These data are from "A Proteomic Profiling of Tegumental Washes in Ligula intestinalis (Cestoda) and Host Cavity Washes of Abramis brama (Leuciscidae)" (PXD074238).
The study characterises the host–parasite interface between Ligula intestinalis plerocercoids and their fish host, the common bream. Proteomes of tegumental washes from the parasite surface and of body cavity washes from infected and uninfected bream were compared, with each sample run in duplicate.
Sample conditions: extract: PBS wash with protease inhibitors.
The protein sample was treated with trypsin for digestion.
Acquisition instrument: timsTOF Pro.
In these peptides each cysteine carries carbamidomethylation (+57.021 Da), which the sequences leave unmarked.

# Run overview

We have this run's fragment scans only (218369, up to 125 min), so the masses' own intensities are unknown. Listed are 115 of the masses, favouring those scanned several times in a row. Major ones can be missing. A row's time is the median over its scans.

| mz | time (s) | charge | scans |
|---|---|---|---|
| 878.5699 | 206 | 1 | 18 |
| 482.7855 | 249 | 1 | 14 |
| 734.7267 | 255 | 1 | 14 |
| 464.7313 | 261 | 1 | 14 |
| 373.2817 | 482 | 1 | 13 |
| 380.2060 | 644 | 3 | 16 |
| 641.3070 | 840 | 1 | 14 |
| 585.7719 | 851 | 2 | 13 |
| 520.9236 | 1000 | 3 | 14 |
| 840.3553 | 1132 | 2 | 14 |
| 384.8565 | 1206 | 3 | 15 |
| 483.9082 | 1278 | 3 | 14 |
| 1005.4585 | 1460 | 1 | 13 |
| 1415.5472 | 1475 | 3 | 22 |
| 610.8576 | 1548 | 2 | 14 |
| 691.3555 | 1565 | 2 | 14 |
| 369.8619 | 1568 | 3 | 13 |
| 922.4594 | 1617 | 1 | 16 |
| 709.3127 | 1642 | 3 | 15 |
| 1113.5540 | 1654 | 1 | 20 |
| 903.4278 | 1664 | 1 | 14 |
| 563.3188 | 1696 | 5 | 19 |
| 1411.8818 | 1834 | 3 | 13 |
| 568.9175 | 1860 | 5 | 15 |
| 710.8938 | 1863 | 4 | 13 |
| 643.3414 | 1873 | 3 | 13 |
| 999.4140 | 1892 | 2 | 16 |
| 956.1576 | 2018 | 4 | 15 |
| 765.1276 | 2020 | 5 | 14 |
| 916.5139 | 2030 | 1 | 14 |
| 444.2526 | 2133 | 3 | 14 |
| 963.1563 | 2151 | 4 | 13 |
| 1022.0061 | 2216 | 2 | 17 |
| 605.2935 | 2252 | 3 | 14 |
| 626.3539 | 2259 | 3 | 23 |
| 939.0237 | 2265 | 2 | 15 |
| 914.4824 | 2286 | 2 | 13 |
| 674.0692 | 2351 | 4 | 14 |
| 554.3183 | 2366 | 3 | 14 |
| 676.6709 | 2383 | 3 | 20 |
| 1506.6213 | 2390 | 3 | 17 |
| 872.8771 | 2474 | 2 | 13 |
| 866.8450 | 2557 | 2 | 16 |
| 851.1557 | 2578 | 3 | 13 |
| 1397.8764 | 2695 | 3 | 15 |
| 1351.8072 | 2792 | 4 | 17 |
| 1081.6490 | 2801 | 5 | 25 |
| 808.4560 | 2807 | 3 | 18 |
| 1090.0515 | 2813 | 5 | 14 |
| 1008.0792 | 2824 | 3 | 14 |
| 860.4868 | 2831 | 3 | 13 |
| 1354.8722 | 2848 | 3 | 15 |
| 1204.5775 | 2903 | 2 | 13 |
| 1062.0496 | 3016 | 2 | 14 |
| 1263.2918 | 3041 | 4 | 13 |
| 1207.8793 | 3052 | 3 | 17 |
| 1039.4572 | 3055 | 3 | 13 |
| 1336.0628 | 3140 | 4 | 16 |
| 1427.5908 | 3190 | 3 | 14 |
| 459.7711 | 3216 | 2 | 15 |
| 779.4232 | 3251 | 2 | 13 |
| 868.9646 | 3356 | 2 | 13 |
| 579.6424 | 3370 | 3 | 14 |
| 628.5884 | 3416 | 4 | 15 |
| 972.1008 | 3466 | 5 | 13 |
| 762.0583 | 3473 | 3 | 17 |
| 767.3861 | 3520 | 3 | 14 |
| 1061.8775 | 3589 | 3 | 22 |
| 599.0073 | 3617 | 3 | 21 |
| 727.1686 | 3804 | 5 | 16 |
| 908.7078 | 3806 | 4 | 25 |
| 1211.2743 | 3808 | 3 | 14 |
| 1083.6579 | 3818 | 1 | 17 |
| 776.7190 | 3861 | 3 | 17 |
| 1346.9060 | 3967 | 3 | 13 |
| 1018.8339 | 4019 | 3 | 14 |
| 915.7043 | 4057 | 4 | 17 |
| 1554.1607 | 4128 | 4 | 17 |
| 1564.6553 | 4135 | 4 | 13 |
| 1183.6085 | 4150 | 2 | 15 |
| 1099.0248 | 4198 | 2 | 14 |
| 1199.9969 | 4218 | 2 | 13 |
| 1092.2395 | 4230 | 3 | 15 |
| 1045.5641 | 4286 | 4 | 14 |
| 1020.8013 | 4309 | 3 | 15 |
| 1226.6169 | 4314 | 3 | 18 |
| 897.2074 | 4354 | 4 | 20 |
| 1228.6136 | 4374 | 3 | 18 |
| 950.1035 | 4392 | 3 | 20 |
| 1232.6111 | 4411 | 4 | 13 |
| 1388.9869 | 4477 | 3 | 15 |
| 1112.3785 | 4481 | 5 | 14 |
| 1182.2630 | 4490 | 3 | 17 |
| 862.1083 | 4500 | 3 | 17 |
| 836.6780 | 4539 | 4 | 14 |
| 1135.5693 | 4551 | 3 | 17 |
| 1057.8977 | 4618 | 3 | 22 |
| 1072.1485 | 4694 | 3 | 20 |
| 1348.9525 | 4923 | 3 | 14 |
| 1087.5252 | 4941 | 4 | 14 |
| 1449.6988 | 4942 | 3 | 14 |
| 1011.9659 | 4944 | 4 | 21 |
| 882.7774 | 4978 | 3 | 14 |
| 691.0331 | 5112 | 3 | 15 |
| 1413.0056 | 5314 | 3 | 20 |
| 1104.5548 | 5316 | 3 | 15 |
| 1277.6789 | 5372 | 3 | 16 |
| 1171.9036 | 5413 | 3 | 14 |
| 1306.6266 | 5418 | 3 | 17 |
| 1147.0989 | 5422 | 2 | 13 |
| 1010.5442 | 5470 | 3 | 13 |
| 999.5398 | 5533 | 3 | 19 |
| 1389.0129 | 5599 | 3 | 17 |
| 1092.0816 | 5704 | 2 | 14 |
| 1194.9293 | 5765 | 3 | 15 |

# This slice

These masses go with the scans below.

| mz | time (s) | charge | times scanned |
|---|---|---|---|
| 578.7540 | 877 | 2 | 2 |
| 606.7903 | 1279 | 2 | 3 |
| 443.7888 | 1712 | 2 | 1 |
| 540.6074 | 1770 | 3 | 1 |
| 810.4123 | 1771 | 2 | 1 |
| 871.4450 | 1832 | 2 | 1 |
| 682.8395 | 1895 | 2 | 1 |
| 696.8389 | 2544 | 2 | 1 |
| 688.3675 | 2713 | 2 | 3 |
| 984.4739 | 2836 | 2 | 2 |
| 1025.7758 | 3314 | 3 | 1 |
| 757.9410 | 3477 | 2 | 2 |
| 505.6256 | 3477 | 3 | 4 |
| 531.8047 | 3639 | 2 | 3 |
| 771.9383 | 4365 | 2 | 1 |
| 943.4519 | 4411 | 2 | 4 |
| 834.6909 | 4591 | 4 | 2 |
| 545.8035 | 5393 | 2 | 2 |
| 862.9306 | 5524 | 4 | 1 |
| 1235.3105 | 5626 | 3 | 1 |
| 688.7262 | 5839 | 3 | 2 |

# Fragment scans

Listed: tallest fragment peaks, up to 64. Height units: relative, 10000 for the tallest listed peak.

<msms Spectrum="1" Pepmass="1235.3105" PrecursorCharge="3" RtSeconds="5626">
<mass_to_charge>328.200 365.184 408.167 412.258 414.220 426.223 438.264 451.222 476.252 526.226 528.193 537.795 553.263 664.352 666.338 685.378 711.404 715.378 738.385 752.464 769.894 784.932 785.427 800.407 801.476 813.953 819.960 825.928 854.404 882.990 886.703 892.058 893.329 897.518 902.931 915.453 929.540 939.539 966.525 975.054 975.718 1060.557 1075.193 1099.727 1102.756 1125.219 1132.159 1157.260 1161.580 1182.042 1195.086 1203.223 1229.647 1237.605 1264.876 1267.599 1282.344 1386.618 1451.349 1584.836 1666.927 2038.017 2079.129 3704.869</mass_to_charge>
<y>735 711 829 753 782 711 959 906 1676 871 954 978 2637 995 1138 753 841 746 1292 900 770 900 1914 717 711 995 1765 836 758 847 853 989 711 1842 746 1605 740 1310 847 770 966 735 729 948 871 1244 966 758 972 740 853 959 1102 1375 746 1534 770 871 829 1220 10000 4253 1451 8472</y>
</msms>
Proposed peptide: KSPVLQYLYYLAQVPIAMSPLSNNSLFLEYNK, low
Marked peaks: 1666.927: b_14 | 2038.017: y_18 | 553.263: y_4 | 476.252: int YLAQ | 2079.129: b_18 | 666.338: y_5 | 1229.647: parent-NH3^3+ | 537.795: b_9-H2O^2+ | 711.404: b_12-H2O^2+ | 769.894: y_13^2+ | 412.258: b_4 | 929.540: b_8 | 1060.557: y_19-NH3^2+

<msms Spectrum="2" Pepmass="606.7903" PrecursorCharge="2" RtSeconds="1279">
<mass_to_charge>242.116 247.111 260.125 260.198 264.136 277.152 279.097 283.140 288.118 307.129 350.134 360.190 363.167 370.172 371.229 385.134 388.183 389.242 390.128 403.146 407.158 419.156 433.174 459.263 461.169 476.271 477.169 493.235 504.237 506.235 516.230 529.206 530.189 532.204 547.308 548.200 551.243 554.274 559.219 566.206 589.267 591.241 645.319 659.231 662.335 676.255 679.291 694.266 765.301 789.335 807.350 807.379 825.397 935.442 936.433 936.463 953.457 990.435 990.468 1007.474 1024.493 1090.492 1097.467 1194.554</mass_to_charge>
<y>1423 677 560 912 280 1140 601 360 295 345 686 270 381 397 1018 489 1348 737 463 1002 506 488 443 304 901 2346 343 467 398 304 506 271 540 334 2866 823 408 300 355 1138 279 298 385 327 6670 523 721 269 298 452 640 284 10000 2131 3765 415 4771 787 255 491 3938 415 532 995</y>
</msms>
Proposed peptide: STAQYDASEIK, high
Marked peaks: 825.397: y_7 | 662.335: y_6 | 953.457: y_8 | 1024.493: y_9 | 936.433: y_8-NH3 | 547.308: y_5 | 476.271: y_4 | 935.442: y_8-H2O | 242.116: b_3-H2O | 388.183: b_4 | 371.229: y_3-H2O | 403.146: int DASE | 260.198: y_2 | 389.242: y_3 | 350.134: int YDA | 279.097: int YD | 260.125: b_3 | 407.158: int QYD | 1007.474: y_9-NH3 | 551.243: b_5 | 504.237: y_9-NH3^2+ | 370.172: b_4-H2O | 363.167: int AQY | 554.274: y_10-H2O^2+ | 288.118: int ASE | 807.379: y_7-H2O | 360.190: a_4

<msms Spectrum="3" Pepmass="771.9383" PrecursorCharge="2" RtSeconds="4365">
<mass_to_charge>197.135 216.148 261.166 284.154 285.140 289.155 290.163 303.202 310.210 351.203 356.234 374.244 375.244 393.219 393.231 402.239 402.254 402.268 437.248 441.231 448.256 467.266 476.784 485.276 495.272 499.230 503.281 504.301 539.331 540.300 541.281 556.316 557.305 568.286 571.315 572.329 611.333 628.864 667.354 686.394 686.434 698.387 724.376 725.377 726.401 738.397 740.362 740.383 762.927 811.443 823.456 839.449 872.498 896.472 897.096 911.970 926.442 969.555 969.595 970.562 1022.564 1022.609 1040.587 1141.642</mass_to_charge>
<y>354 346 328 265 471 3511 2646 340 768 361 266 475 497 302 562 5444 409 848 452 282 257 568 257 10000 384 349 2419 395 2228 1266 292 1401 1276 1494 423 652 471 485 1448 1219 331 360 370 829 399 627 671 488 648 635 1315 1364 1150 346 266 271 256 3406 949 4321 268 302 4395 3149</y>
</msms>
Proposed peptide: [Formyl]-FLITAPSVFHVGVK, fairly high
Marked peaks: 485.276: y_9^2+ | 402.239: b_3 | 1040.587: y_10 | 289.155: b_2 | 969.555: y_9 | 1141.642: y_11 | 503.281: b_4 | 539.331: y_5 | 568.286: int PSVFH | 667.354: int PSVFHV | 556.316: b_5-H2O | 686.394: y_6 | 872.498: y_8 | 402.268: y_4 | 762.927: parent-H2O^2+ | 393.231: y_7^2+ | 740.383: b_7-H2O | 374.244: a_3 | 571.315: b_10^2+ | 303.202: y_3 | 1022.564: y_10-H2O

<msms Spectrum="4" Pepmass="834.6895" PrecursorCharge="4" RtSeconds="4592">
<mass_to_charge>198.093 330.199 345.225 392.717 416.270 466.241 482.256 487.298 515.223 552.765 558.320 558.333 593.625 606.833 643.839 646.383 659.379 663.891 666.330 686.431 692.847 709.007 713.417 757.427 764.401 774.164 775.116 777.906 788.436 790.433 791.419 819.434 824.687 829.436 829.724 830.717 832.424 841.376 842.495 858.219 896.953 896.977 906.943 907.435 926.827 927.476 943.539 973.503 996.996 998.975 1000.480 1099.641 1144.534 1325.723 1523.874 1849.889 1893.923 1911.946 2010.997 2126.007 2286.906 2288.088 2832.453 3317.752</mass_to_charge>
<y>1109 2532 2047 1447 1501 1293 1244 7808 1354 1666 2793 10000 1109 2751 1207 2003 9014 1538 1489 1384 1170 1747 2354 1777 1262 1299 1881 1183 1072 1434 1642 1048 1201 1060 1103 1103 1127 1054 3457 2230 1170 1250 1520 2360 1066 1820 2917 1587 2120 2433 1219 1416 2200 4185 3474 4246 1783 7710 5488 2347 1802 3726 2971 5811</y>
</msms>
Proposed peptide: no confident match

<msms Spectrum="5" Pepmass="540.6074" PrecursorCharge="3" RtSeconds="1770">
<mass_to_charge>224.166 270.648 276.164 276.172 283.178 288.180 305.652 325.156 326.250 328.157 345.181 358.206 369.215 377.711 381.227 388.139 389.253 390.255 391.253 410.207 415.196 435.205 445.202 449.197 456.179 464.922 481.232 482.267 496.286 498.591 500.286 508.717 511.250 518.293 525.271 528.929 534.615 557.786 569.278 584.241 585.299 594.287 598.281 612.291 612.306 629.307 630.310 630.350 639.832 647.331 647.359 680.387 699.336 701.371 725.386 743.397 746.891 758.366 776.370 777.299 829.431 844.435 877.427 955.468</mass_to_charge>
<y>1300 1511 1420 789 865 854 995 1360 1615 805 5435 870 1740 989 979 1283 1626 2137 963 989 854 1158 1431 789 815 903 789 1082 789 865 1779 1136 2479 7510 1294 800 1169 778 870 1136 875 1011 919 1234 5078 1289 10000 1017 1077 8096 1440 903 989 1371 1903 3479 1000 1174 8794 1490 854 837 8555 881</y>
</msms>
Proposed peptide: KTDPSTLTEEEITR, high
Marked peaks: 630.310: b_6 | 776.370: y_6 | 877.427: y_7 | 647.331: y_5 | 518.293: y_4 | 345.181: b_3 | 612.306: b_6-H2O | 743.397: b_7 | 511.250: b_5-H2O | 725.386: b_7-H2O | 500.286: y_4-H2O | 389.253: y_3 | 276.164: y_2 | 758.366: y_6-H2O | 534.615: parent-H2O^3+ | 955.468: b_9-H2O | 844.435: b_8

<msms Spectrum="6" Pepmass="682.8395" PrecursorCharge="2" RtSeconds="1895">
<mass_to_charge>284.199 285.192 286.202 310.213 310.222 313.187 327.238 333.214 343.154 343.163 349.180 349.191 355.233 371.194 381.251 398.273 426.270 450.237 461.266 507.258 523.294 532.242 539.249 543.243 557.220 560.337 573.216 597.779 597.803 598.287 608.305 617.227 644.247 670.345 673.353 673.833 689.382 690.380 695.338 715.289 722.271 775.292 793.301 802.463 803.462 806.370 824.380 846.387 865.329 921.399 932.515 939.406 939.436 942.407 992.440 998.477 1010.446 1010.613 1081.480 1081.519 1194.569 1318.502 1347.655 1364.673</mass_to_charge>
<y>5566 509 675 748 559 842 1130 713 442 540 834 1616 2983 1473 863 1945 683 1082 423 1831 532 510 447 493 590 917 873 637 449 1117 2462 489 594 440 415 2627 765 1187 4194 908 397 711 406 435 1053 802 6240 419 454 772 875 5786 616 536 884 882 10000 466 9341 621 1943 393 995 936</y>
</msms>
Proposed peptide: GILAADESTGTMAK, high
Marked peaks: 1010.446: y_10 | 1081.480: y_11 | 824.380: y_8 | 939.406: y_9 | 284.199: b_3 | 695.338: y_7 | 355.233: b_4 | 673.833: parent-H2O^2+ | 608.305: y_6 | 398.273: a_5 | 1194.569: y_12 | 507.258: y_5 | 349.191: y_3 | 371.194: int LAAD | 327.238: a_4 | 450.237: y_4 | 1364.673: parent | 992.440: y_10-H2O | 998.477: b_11-H2O | 806.370: y_8-H2O | 921.399: y_9-H2O | 426.270: b_5 | 532.242: y_11-H2O^2+ | 670.345: b_7
Further peaks fit a co-eluting peptide: SVSSAEIEVQSVK, charge 2, m/z 681.86; its peaks: 333.214: y_3 | 560.337: y_5 | 689.382: y_6 | 802.463: y_7

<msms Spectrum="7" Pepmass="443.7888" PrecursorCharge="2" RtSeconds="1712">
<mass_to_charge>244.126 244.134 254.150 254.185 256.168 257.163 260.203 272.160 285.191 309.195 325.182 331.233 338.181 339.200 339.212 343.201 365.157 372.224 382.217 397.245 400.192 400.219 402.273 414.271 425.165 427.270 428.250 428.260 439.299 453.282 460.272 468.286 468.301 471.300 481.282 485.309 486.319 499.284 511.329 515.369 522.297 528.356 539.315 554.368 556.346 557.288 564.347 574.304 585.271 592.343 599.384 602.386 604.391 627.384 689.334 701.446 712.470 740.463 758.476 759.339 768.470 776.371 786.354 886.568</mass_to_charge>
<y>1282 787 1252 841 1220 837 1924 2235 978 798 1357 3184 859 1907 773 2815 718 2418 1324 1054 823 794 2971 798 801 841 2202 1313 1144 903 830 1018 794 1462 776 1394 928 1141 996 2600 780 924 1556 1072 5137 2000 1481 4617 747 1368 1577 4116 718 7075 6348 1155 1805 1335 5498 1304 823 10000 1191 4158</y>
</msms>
Proposed peptide: KGVSLAALK, high
Marked peaks: 627.384: b_7 | 758.476: y_8 | 556.346: b_6 | 886.568: parent | 602.386: y_6 | 331.233: y_3 | 402.273: y_4 | 372.224: b_4 | 272.160: int SLA | 712.470: a_8 | 599.384: a_7 | 539.315: b_6-NH3 | 485.309: b_5 | 740.463: b_8 | 254.150: int SLA-H2O | 701.446: y_7 | 468.286: b_5-NH3 | 285.191: b_3

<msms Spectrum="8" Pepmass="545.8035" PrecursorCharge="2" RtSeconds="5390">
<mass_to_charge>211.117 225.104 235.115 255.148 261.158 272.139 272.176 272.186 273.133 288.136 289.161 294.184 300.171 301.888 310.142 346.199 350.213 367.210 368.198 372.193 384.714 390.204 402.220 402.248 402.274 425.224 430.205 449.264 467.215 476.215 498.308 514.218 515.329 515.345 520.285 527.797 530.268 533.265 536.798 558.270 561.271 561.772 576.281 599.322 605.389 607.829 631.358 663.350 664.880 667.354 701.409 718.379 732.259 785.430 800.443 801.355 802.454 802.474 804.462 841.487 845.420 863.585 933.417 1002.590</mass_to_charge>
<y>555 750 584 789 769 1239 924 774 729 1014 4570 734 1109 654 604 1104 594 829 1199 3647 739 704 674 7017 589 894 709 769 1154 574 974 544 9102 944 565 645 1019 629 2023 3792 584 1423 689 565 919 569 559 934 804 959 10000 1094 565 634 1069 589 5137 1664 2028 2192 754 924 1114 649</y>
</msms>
Proposed peptide: [Formyl]-FLTWLLNR, medium; or [Formyl]-FLTWILNR, very low
These differ only by I and L, which have the same mass.
Marked peaks for the first candidate: 701.409: y_5 | 515.329: y_4 | 402.248: y_3 | 802.454: b_6 | 289.161: y_2 | 558.270: b_4-H2O | 372.193: b_3-H2O | 536.798: parent-H2O^2+ | 272.139: y_2-NH3 | 300.171: int WL | 288.136: int TW | 498.308: y_4-NH3 | 272.176: int WL-CO | 261.158: a_2 | 449.264: y_7-H2O^2+ | 390.204: b_3 | 576.281: b_4 | 785.430: y_6-NH3

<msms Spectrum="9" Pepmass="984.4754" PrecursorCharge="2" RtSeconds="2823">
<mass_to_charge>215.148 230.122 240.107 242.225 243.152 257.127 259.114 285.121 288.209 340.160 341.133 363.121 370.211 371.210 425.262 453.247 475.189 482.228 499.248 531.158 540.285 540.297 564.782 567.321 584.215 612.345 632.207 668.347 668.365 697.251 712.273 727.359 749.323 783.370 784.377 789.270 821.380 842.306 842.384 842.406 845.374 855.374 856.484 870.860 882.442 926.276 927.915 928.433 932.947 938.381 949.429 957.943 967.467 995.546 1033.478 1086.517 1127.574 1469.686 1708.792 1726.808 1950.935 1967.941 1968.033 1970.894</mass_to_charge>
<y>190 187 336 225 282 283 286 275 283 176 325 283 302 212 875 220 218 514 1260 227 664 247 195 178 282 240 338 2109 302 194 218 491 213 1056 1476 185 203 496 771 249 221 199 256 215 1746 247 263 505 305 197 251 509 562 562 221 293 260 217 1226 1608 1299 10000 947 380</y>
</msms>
Proposed peptide: LQQELDDMLVDQDHLR, high
Marked peaks: 1967.941: parent | 668.347: y_5 | 882.442: y_7 | 1726.808: y_14 | 499.248: b_4 | 1708.792: y_14-H2O | 783.370: y_6 | 425.262: y_3 | 842.384: b_7 | 540.285: y_4 | 995.546: y_8 | 482.228: b_4-NH3 | 727.359: b_6 | 370.211: b_3 | 1086.517: b_9 | 612.345: b_5 | 1469.686: y_12

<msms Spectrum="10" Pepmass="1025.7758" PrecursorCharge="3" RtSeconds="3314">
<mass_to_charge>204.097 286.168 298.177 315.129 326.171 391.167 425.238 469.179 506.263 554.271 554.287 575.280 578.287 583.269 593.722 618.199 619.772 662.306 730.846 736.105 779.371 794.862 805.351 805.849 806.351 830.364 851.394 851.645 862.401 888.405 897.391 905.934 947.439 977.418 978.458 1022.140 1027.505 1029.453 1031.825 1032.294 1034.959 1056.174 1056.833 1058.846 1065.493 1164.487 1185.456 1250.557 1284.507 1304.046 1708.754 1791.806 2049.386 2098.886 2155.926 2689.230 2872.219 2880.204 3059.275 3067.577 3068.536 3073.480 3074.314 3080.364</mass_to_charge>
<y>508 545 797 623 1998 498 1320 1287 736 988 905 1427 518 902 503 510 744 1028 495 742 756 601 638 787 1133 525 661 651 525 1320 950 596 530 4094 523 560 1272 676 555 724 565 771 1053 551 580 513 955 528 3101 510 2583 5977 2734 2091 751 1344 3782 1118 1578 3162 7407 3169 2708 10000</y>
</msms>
Proposed peptide: APVAGGEEDDDEVPDLVENFDEASKNEAN, fairly high
Marked peaks: 1791.806: y_16 | 977.418: y_9 | 2872.219: b_27 | 1284.507: b_13 | 1708.754: b_17 | 2098.886: b_20 | 326.171: int EVP | 575.280: y_5 | 425.238: int VPDL | 662.306: y_6 | 1185.456: b_12 | 619.772: y_11^2+ | 315.129: y_3-H2O | 862.401: y_8 | 204.097: y_2

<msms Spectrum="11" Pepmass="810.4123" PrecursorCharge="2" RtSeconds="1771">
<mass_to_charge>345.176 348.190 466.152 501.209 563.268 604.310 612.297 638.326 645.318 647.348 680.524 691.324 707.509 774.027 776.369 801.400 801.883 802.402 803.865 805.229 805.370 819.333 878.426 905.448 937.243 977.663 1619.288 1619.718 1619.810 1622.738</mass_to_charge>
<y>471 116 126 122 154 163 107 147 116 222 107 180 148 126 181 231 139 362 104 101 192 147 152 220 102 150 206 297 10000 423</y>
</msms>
Proposed peptide: KTDPSTLTEEEITR, low
Marked peaks: 1619.810: parent | 345.176: b_3 | 801.400: parent-H2O^2+ | 647.348: y_5 | 776.369: y_6 | 638.326: y_11^2+ | 801.883: parent-NH3^2+ | 612.297: b_6-H2O

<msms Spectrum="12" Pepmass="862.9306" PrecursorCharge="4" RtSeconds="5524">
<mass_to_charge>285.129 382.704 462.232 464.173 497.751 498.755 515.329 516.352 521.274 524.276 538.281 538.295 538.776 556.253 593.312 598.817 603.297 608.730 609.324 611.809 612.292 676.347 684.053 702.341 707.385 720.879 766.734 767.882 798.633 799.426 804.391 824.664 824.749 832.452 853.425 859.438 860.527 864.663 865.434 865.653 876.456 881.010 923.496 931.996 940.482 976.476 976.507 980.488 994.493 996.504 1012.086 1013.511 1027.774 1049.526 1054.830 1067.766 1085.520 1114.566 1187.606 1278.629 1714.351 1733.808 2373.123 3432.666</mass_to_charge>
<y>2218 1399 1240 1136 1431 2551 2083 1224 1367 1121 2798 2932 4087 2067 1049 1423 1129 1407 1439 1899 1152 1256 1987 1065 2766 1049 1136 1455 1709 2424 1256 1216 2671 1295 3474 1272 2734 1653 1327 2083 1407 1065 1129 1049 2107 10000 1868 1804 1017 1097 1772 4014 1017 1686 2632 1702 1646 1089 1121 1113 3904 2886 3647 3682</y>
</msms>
Proposed peptide: NHGLVSVGETVEEAFYYIHN[Deamidated]LVTACEIQVR, fairly high
Marked peaks: 976.476: y_8 | 538.776: b_11-NH3^2+ | 538.281: y_9^2+ | 707.385: b_7 | 940.482: y_15^2+ | 515.329: y_4 | 611.809: b_12^2+ | 1049.526: y_17^2+ | 497.751: b_10^2+ | 382.704: b_8^2+ | 521.274: b_5 | 676.347: y_16^3+ | 804.391: y_6 | 603.297: b_12-NH3^2+ | 1278.629: y_21^2+ | 720.879: y_12^2+ | 994.493: b_10

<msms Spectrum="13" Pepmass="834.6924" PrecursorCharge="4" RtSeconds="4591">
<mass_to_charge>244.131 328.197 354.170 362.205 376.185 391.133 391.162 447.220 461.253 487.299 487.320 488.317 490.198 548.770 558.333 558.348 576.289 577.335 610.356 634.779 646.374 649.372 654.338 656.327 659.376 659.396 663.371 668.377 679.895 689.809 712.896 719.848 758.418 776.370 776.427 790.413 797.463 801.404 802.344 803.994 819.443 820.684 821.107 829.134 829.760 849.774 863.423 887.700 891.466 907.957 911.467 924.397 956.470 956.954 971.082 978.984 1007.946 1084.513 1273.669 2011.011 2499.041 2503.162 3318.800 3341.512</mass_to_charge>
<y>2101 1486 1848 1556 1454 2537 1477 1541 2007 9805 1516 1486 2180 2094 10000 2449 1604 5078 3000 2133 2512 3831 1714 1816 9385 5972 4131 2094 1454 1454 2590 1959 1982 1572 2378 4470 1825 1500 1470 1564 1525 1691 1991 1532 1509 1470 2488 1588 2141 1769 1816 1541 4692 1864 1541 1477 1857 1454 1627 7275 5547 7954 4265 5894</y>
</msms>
Proposed peptide: no confident match

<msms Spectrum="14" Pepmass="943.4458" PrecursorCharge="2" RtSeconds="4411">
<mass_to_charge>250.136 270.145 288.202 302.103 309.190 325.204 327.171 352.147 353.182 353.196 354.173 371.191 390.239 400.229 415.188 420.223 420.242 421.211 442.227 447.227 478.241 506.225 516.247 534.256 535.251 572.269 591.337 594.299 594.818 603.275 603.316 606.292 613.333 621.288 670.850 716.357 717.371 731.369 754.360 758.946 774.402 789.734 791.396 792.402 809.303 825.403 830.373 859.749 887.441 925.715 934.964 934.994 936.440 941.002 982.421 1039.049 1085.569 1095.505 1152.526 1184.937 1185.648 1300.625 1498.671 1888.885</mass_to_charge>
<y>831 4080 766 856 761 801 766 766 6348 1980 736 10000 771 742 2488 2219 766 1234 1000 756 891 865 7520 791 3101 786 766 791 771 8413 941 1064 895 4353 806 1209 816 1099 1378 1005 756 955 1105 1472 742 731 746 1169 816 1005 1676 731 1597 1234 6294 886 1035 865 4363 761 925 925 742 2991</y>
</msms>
Proposed peptide: unassigned

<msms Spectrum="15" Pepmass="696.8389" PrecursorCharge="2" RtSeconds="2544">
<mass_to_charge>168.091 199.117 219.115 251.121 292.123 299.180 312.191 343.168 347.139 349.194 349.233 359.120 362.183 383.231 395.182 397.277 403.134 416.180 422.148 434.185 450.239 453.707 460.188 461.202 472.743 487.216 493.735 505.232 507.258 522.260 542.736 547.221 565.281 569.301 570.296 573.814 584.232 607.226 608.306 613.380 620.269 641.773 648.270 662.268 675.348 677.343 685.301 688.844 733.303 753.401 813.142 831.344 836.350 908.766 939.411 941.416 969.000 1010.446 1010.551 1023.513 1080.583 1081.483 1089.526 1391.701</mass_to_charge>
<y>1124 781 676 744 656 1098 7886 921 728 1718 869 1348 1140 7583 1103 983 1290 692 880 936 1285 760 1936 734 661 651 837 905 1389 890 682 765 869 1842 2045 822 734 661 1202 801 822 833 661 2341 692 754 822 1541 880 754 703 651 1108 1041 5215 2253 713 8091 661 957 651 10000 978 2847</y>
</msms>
Against scan 6, this peptide measures about 28.00 Da heavier. The peaks in common include scan 6's y_3, y_4, y_5, y_6, y_9, y_10 and y_11. Shifted by that mass: that scan's b_3 to 312.191, b_4 to 383.231.
Proposed peptide: [Formyl]-GILAADESTGTMAK, fairly high
Marked peaks: 1081.483: y_11 | 1010.446: y_10 | 312.191: b_3 | 383.231: b_4 | 939.411: y_9 | 569.301: b_6 | 349.194: y_3 | 507.258: y_5 | 450.239: y_4 | 608.306: y_6 | 461.202: y_9-H2O^2+

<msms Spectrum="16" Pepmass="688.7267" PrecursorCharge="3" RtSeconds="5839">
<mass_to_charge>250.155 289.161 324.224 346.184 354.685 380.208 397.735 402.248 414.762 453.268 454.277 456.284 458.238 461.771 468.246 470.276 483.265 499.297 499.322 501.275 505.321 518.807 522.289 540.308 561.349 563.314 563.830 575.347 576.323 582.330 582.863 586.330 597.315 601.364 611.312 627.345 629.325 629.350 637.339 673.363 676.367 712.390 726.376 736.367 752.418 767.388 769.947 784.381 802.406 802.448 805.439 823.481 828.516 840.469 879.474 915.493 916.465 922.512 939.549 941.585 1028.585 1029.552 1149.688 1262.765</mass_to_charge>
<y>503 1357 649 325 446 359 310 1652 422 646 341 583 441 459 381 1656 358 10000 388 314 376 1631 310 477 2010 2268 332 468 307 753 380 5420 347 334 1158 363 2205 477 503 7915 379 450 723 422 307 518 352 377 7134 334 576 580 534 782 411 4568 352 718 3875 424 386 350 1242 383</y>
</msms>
Proposed peptide: SPVVELSKVPLIQRGSANGL, fairly high
Marked peaks: 802.406: y_8 | 915.493: y_9 | 939.549: b_9 | 563.314: y_11^2+ | 470.276: b_9^2+ | 518.807: b_10^2+ | 1149.688: b_11 | 840.469: b_8 | 922.512: b_9-NH3 | 575.347: b_11^2+ | 461.771: b_9-NH3^2+ | 712.390: b_7 | 1028.585: y_10 | 1262.765: b_12

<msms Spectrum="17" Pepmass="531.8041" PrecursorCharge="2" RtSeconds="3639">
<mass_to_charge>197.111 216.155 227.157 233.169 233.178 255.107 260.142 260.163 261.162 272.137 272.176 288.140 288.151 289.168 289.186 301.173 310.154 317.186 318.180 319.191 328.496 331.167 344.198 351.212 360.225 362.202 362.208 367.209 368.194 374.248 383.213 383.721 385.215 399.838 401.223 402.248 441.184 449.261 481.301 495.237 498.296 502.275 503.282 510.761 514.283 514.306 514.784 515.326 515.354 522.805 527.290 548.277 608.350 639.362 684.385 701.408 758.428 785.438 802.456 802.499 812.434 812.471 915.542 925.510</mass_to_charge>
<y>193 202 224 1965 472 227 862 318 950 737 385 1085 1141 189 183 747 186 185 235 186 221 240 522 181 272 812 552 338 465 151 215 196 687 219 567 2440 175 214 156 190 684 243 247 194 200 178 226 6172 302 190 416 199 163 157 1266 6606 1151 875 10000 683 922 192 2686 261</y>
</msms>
Proposed peptide: FLTWLLNR, medium; or FLTWILNR, very low
These differ only by I and L, which have the same mass.
Marked peaks for the first candidate: 802.456: y_6 | 701.408: y_5 | 515.326: y_4 | 915.542: y_7 | 402.248: y_3 | 233.169: a_2 | 684.385: y_5-NH3 | 261.162: b_2 | 785.438: y_6-NH3 | 272.137: y_2-NH3 | 385.215: y_3-NH3 | 498.296: y_4-NH3 | 362.208: b_3 | 344.198: b_3-H2O | 449.261: y_7-H2O^2+ | 548.277: b_4 | 522.805: parent-H2O^2+ | 289.168: y_2 | 351.212: y_5^2+ | 514.306: int LTWL

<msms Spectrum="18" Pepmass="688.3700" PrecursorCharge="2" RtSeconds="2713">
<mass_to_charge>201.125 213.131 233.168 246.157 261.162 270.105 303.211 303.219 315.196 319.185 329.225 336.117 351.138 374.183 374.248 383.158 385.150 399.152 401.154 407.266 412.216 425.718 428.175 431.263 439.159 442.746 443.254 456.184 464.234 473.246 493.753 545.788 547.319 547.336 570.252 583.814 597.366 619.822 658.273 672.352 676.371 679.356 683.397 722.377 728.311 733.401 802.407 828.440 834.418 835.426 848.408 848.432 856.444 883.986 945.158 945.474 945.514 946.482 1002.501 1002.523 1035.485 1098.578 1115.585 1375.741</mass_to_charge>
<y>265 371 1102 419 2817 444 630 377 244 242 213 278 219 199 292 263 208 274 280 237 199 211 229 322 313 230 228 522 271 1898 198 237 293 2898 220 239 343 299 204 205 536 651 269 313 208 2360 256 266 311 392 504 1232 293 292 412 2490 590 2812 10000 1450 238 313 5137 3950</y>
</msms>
Proposed peptide: FLIGPDGEPFKR, high
Marked peaks: 1002.501: y_9 | 1115.585: y_10 | 1375.741: parent | 547.336: y_4 | 261.162: b_2 | 946.482: y_8 iso1 | 945.474: y_8 | 733.401: y_6 | 473.246: y_8^2+ | 848.432: y_7 | 233.168: a_2 | 679.356: parent-H2O^2+ | 303.211: y_2 | 676.371: y_5 | 431.263: b_4 | 1098.578: y_10-NH3 | 374.248: b_3 | 399.152: int PDGE | 464.234: y_8-H2O^2+

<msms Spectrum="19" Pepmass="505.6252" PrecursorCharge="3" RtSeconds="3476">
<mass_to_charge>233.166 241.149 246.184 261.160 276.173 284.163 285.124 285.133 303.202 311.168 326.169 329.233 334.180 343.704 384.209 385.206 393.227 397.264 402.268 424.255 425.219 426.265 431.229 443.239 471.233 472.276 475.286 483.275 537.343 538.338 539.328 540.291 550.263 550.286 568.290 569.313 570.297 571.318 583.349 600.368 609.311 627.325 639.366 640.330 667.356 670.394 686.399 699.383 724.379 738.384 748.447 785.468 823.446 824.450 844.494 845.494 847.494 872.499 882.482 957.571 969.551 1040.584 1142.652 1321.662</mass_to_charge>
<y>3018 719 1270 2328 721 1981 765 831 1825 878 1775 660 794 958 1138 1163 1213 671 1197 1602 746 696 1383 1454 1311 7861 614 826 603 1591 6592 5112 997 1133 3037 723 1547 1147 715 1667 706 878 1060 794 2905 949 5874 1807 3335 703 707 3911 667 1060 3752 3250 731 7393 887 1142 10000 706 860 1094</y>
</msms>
Against scan 3, this peptide measures about 28.01 Da lighter. Shared peaks include that scan's y_3, y_4, y_5, y_6, y_8, y_9 and y_10.
Proposed peptide: FLITAPSVFHVGVK, high
Marked peaks: 969.551: y_9 | 872.499: y_8 | 539.328: y_5 | 686.399: y_6 | 785.468: y_7 | 568.290: int PSVFH | 233.166: a_2 | 667.356: int PSVFHV | 261.160: b_2 | 303.202: y_3 | 431.229: int PSVF | 471.233: int SVFH | 246.184: y_2 | 393.227: int HVGV | 402.268: y_4 | 571.318: y_11^2+ | 343.704: y_6^2+ | 483.275: int VFHV | 1040.584: y_10 | 475.286: b_4

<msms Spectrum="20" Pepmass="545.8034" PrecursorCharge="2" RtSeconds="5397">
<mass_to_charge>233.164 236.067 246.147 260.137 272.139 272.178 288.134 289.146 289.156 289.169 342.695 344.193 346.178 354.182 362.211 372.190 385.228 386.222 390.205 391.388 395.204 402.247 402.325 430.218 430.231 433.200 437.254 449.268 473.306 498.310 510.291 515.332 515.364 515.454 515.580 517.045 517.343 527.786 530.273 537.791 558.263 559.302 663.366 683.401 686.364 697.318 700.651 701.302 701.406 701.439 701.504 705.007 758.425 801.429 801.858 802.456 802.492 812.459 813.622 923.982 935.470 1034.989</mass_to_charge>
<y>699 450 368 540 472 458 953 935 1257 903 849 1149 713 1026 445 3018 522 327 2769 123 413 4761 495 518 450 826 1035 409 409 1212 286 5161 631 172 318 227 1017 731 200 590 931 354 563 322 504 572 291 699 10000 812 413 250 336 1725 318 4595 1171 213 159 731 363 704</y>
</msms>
Proposed peptide: [Formyl]-FLTWLLNR, medium; or [Formyl]-FLTWILNR, very low
These differ only by I and L, which have the same mass.
Marked peaks for the first candidate: 701.406: y_5 | 515.332: y_4 | 402.247: y_3 | 802.456: b_6 | 372.190: b_3-H2O | 390.205: b_3 | 289.156: b_2 | 498.310: y_4-NH3 | 288.134: int TW | 342.695: y_5-NH3^2+ | 272.139: y_2-NH3 | 362.211: a_3 | 449.268: y_7-H2O^2+

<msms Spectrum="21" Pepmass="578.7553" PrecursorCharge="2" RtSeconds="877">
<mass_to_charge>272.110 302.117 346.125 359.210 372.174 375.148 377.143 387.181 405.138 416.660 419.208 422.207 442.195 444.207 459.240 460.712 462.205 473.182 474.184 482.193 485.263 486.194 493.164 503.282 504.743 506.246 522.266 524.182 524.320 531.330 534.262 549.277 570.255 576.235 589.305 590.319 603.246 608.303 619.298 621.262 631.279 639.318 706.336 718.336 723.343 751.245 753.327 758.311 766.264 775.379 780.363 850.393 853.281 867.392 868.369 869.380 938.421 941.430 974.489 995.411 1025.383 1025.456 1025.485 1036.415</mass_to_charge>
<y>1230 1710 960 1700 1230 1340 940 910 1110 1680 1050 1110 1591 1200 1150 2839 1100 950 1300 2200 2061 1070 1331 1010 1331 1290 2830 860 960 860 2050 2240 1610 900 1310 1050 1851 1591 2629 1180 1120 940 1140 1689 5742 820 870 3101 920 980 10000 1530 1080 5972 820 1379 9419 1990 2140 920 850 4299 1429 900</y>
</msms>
Proposed peptide: MSASGSNYPSR, high
Marked peaks: 780.363: y_7 | 938.421: y_9 | 867.392: y_8 | 723.343: y_6 | 1025.456: y_10 | 460.712: y_9-H2O^2+ | 522.266: y_4 | 359.210: y_3 | 272.110: b_3-H2O | 377.143: b_4

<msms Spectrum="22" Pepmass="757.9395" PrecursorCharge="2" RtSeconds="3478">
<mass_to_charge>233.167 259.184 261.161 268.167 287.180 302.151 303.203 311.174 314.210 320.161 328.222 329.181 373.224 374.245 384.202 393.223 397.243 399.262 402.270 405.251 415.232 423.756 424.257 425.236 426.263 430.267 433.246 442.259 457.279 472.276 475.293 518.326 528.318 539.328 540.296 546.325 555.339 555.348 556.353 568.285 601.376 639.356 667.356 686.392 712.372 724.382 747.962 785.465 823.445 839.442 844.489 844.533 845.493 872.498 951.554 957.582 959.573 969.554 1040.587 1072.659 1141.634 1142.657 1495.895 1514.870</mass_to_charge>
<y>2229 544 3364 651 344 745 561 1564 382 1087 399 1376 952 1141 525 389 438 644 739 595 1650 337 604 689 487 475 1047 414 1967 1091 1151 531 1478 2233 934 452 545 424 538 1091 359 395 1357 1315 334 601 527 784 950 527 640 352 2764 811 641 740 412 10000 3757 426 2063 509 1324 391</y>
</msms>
The same neutral mass as scan 19, in a different charge state and at about the same time. The peaks in common include that scan's y_3, y_4, y_5, y_6, y_7, y_8, y_9 and y_10.
Proposed peptide: FLITAPSVFHVGVK, high
Marked peaks: 969.554: y_9 | 1040.587: y_10 | 261.161: b_2 | 539.328: y_5 | 233.167: a_2 | 1141.634: y_11 | 457.279: b_4-H2O | 528.318: b_5-H2O | 667.356: int PSVFHV | 686.392: y_6 | 475.293: b_4 | 374.245: b_3 | 568.285: int PSVFH | 872.498: y_8 | 785.465: y_7 | 402.270: y_4 | 399.262: int LITA | 951.554: y_9-H2O | 303.203: y_3 | 384.202: int VFH | 546.325: b_5 | 328.222: int LIT | 1514.870: parent | 393.223: int HVGV

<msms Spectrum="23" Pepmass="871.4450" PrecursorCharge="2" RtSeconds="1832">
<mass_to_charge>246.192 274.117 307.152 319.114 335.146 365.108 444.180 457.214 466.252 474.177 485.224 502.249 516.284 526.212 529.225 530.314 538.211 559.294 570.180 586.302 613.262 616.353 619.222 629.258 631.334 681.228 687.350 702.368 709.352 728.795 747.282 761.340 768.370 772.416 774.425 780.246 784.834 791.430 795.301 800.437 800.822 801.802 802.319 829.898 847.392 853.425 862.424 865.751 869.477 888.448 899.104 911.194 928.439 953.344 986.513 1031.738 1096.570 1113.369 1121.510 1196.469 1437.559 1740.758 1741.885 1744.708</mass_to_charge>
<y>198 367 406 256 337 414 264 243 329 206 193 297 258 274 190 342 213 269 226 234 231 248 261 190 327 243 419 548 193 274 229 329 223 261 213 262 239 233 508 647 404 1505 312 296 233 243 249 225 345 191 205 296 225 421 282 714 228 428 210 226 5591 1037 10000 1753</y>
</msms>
Proposed peptide: none found

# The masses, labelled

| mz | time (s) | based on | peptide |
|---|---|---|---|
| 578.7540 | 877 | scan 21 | MSASGSNYPSR |
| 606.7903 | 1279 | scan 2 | STAQYDASEIK |
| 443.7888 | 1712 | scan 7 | KGVSLAALK |
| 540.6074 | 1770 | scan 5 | KTDPSTLTEEEITR |
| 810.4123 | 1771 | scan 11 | KTDPSTLTEEEITR (uncertain) |
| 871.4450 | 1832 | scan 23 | unlabelled |
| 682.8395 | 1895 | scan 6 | GILAADESTGTMAK |
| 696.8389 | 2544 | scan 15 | [Formyl]-GILAADESTGTMAK |
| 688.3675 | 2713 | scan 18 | FLIGPDGEPFKR |
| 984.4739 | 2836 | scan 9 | LQQELDDMLVDQDHLR |
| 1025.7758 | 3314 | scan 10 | APVAGGEEDDDEVPDLVENFDEASKNEAN |
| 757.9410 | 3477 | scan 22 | FLITAPSVFHVGVK |
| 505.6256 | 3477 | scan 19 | FLITAPSVFHVGVK |
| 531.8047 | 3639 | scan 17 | FLTWLLNR (I or L uncertain) |
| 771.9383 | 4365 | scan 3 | [Formyl]-FLITAPSVFHVGVK |
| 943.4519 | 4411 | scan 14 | unlabelled |
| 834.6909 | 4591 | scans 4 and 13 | unlabelled |
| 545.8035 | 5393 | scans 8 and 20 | [Formyl]-FLTWLLNR (I or L uncertain) |
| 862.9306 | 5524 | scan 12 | NHGLVSVGETVEEAFYYIHN[Deamidated]LVTACEIQVR |
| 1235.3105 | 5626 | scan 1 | KSPVLQYLYYLAQVPIAMSPLSNNSLFLEYNK (uncertain) |
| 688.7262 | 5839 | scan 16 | SPVVELSKVPLIQRGSANGL |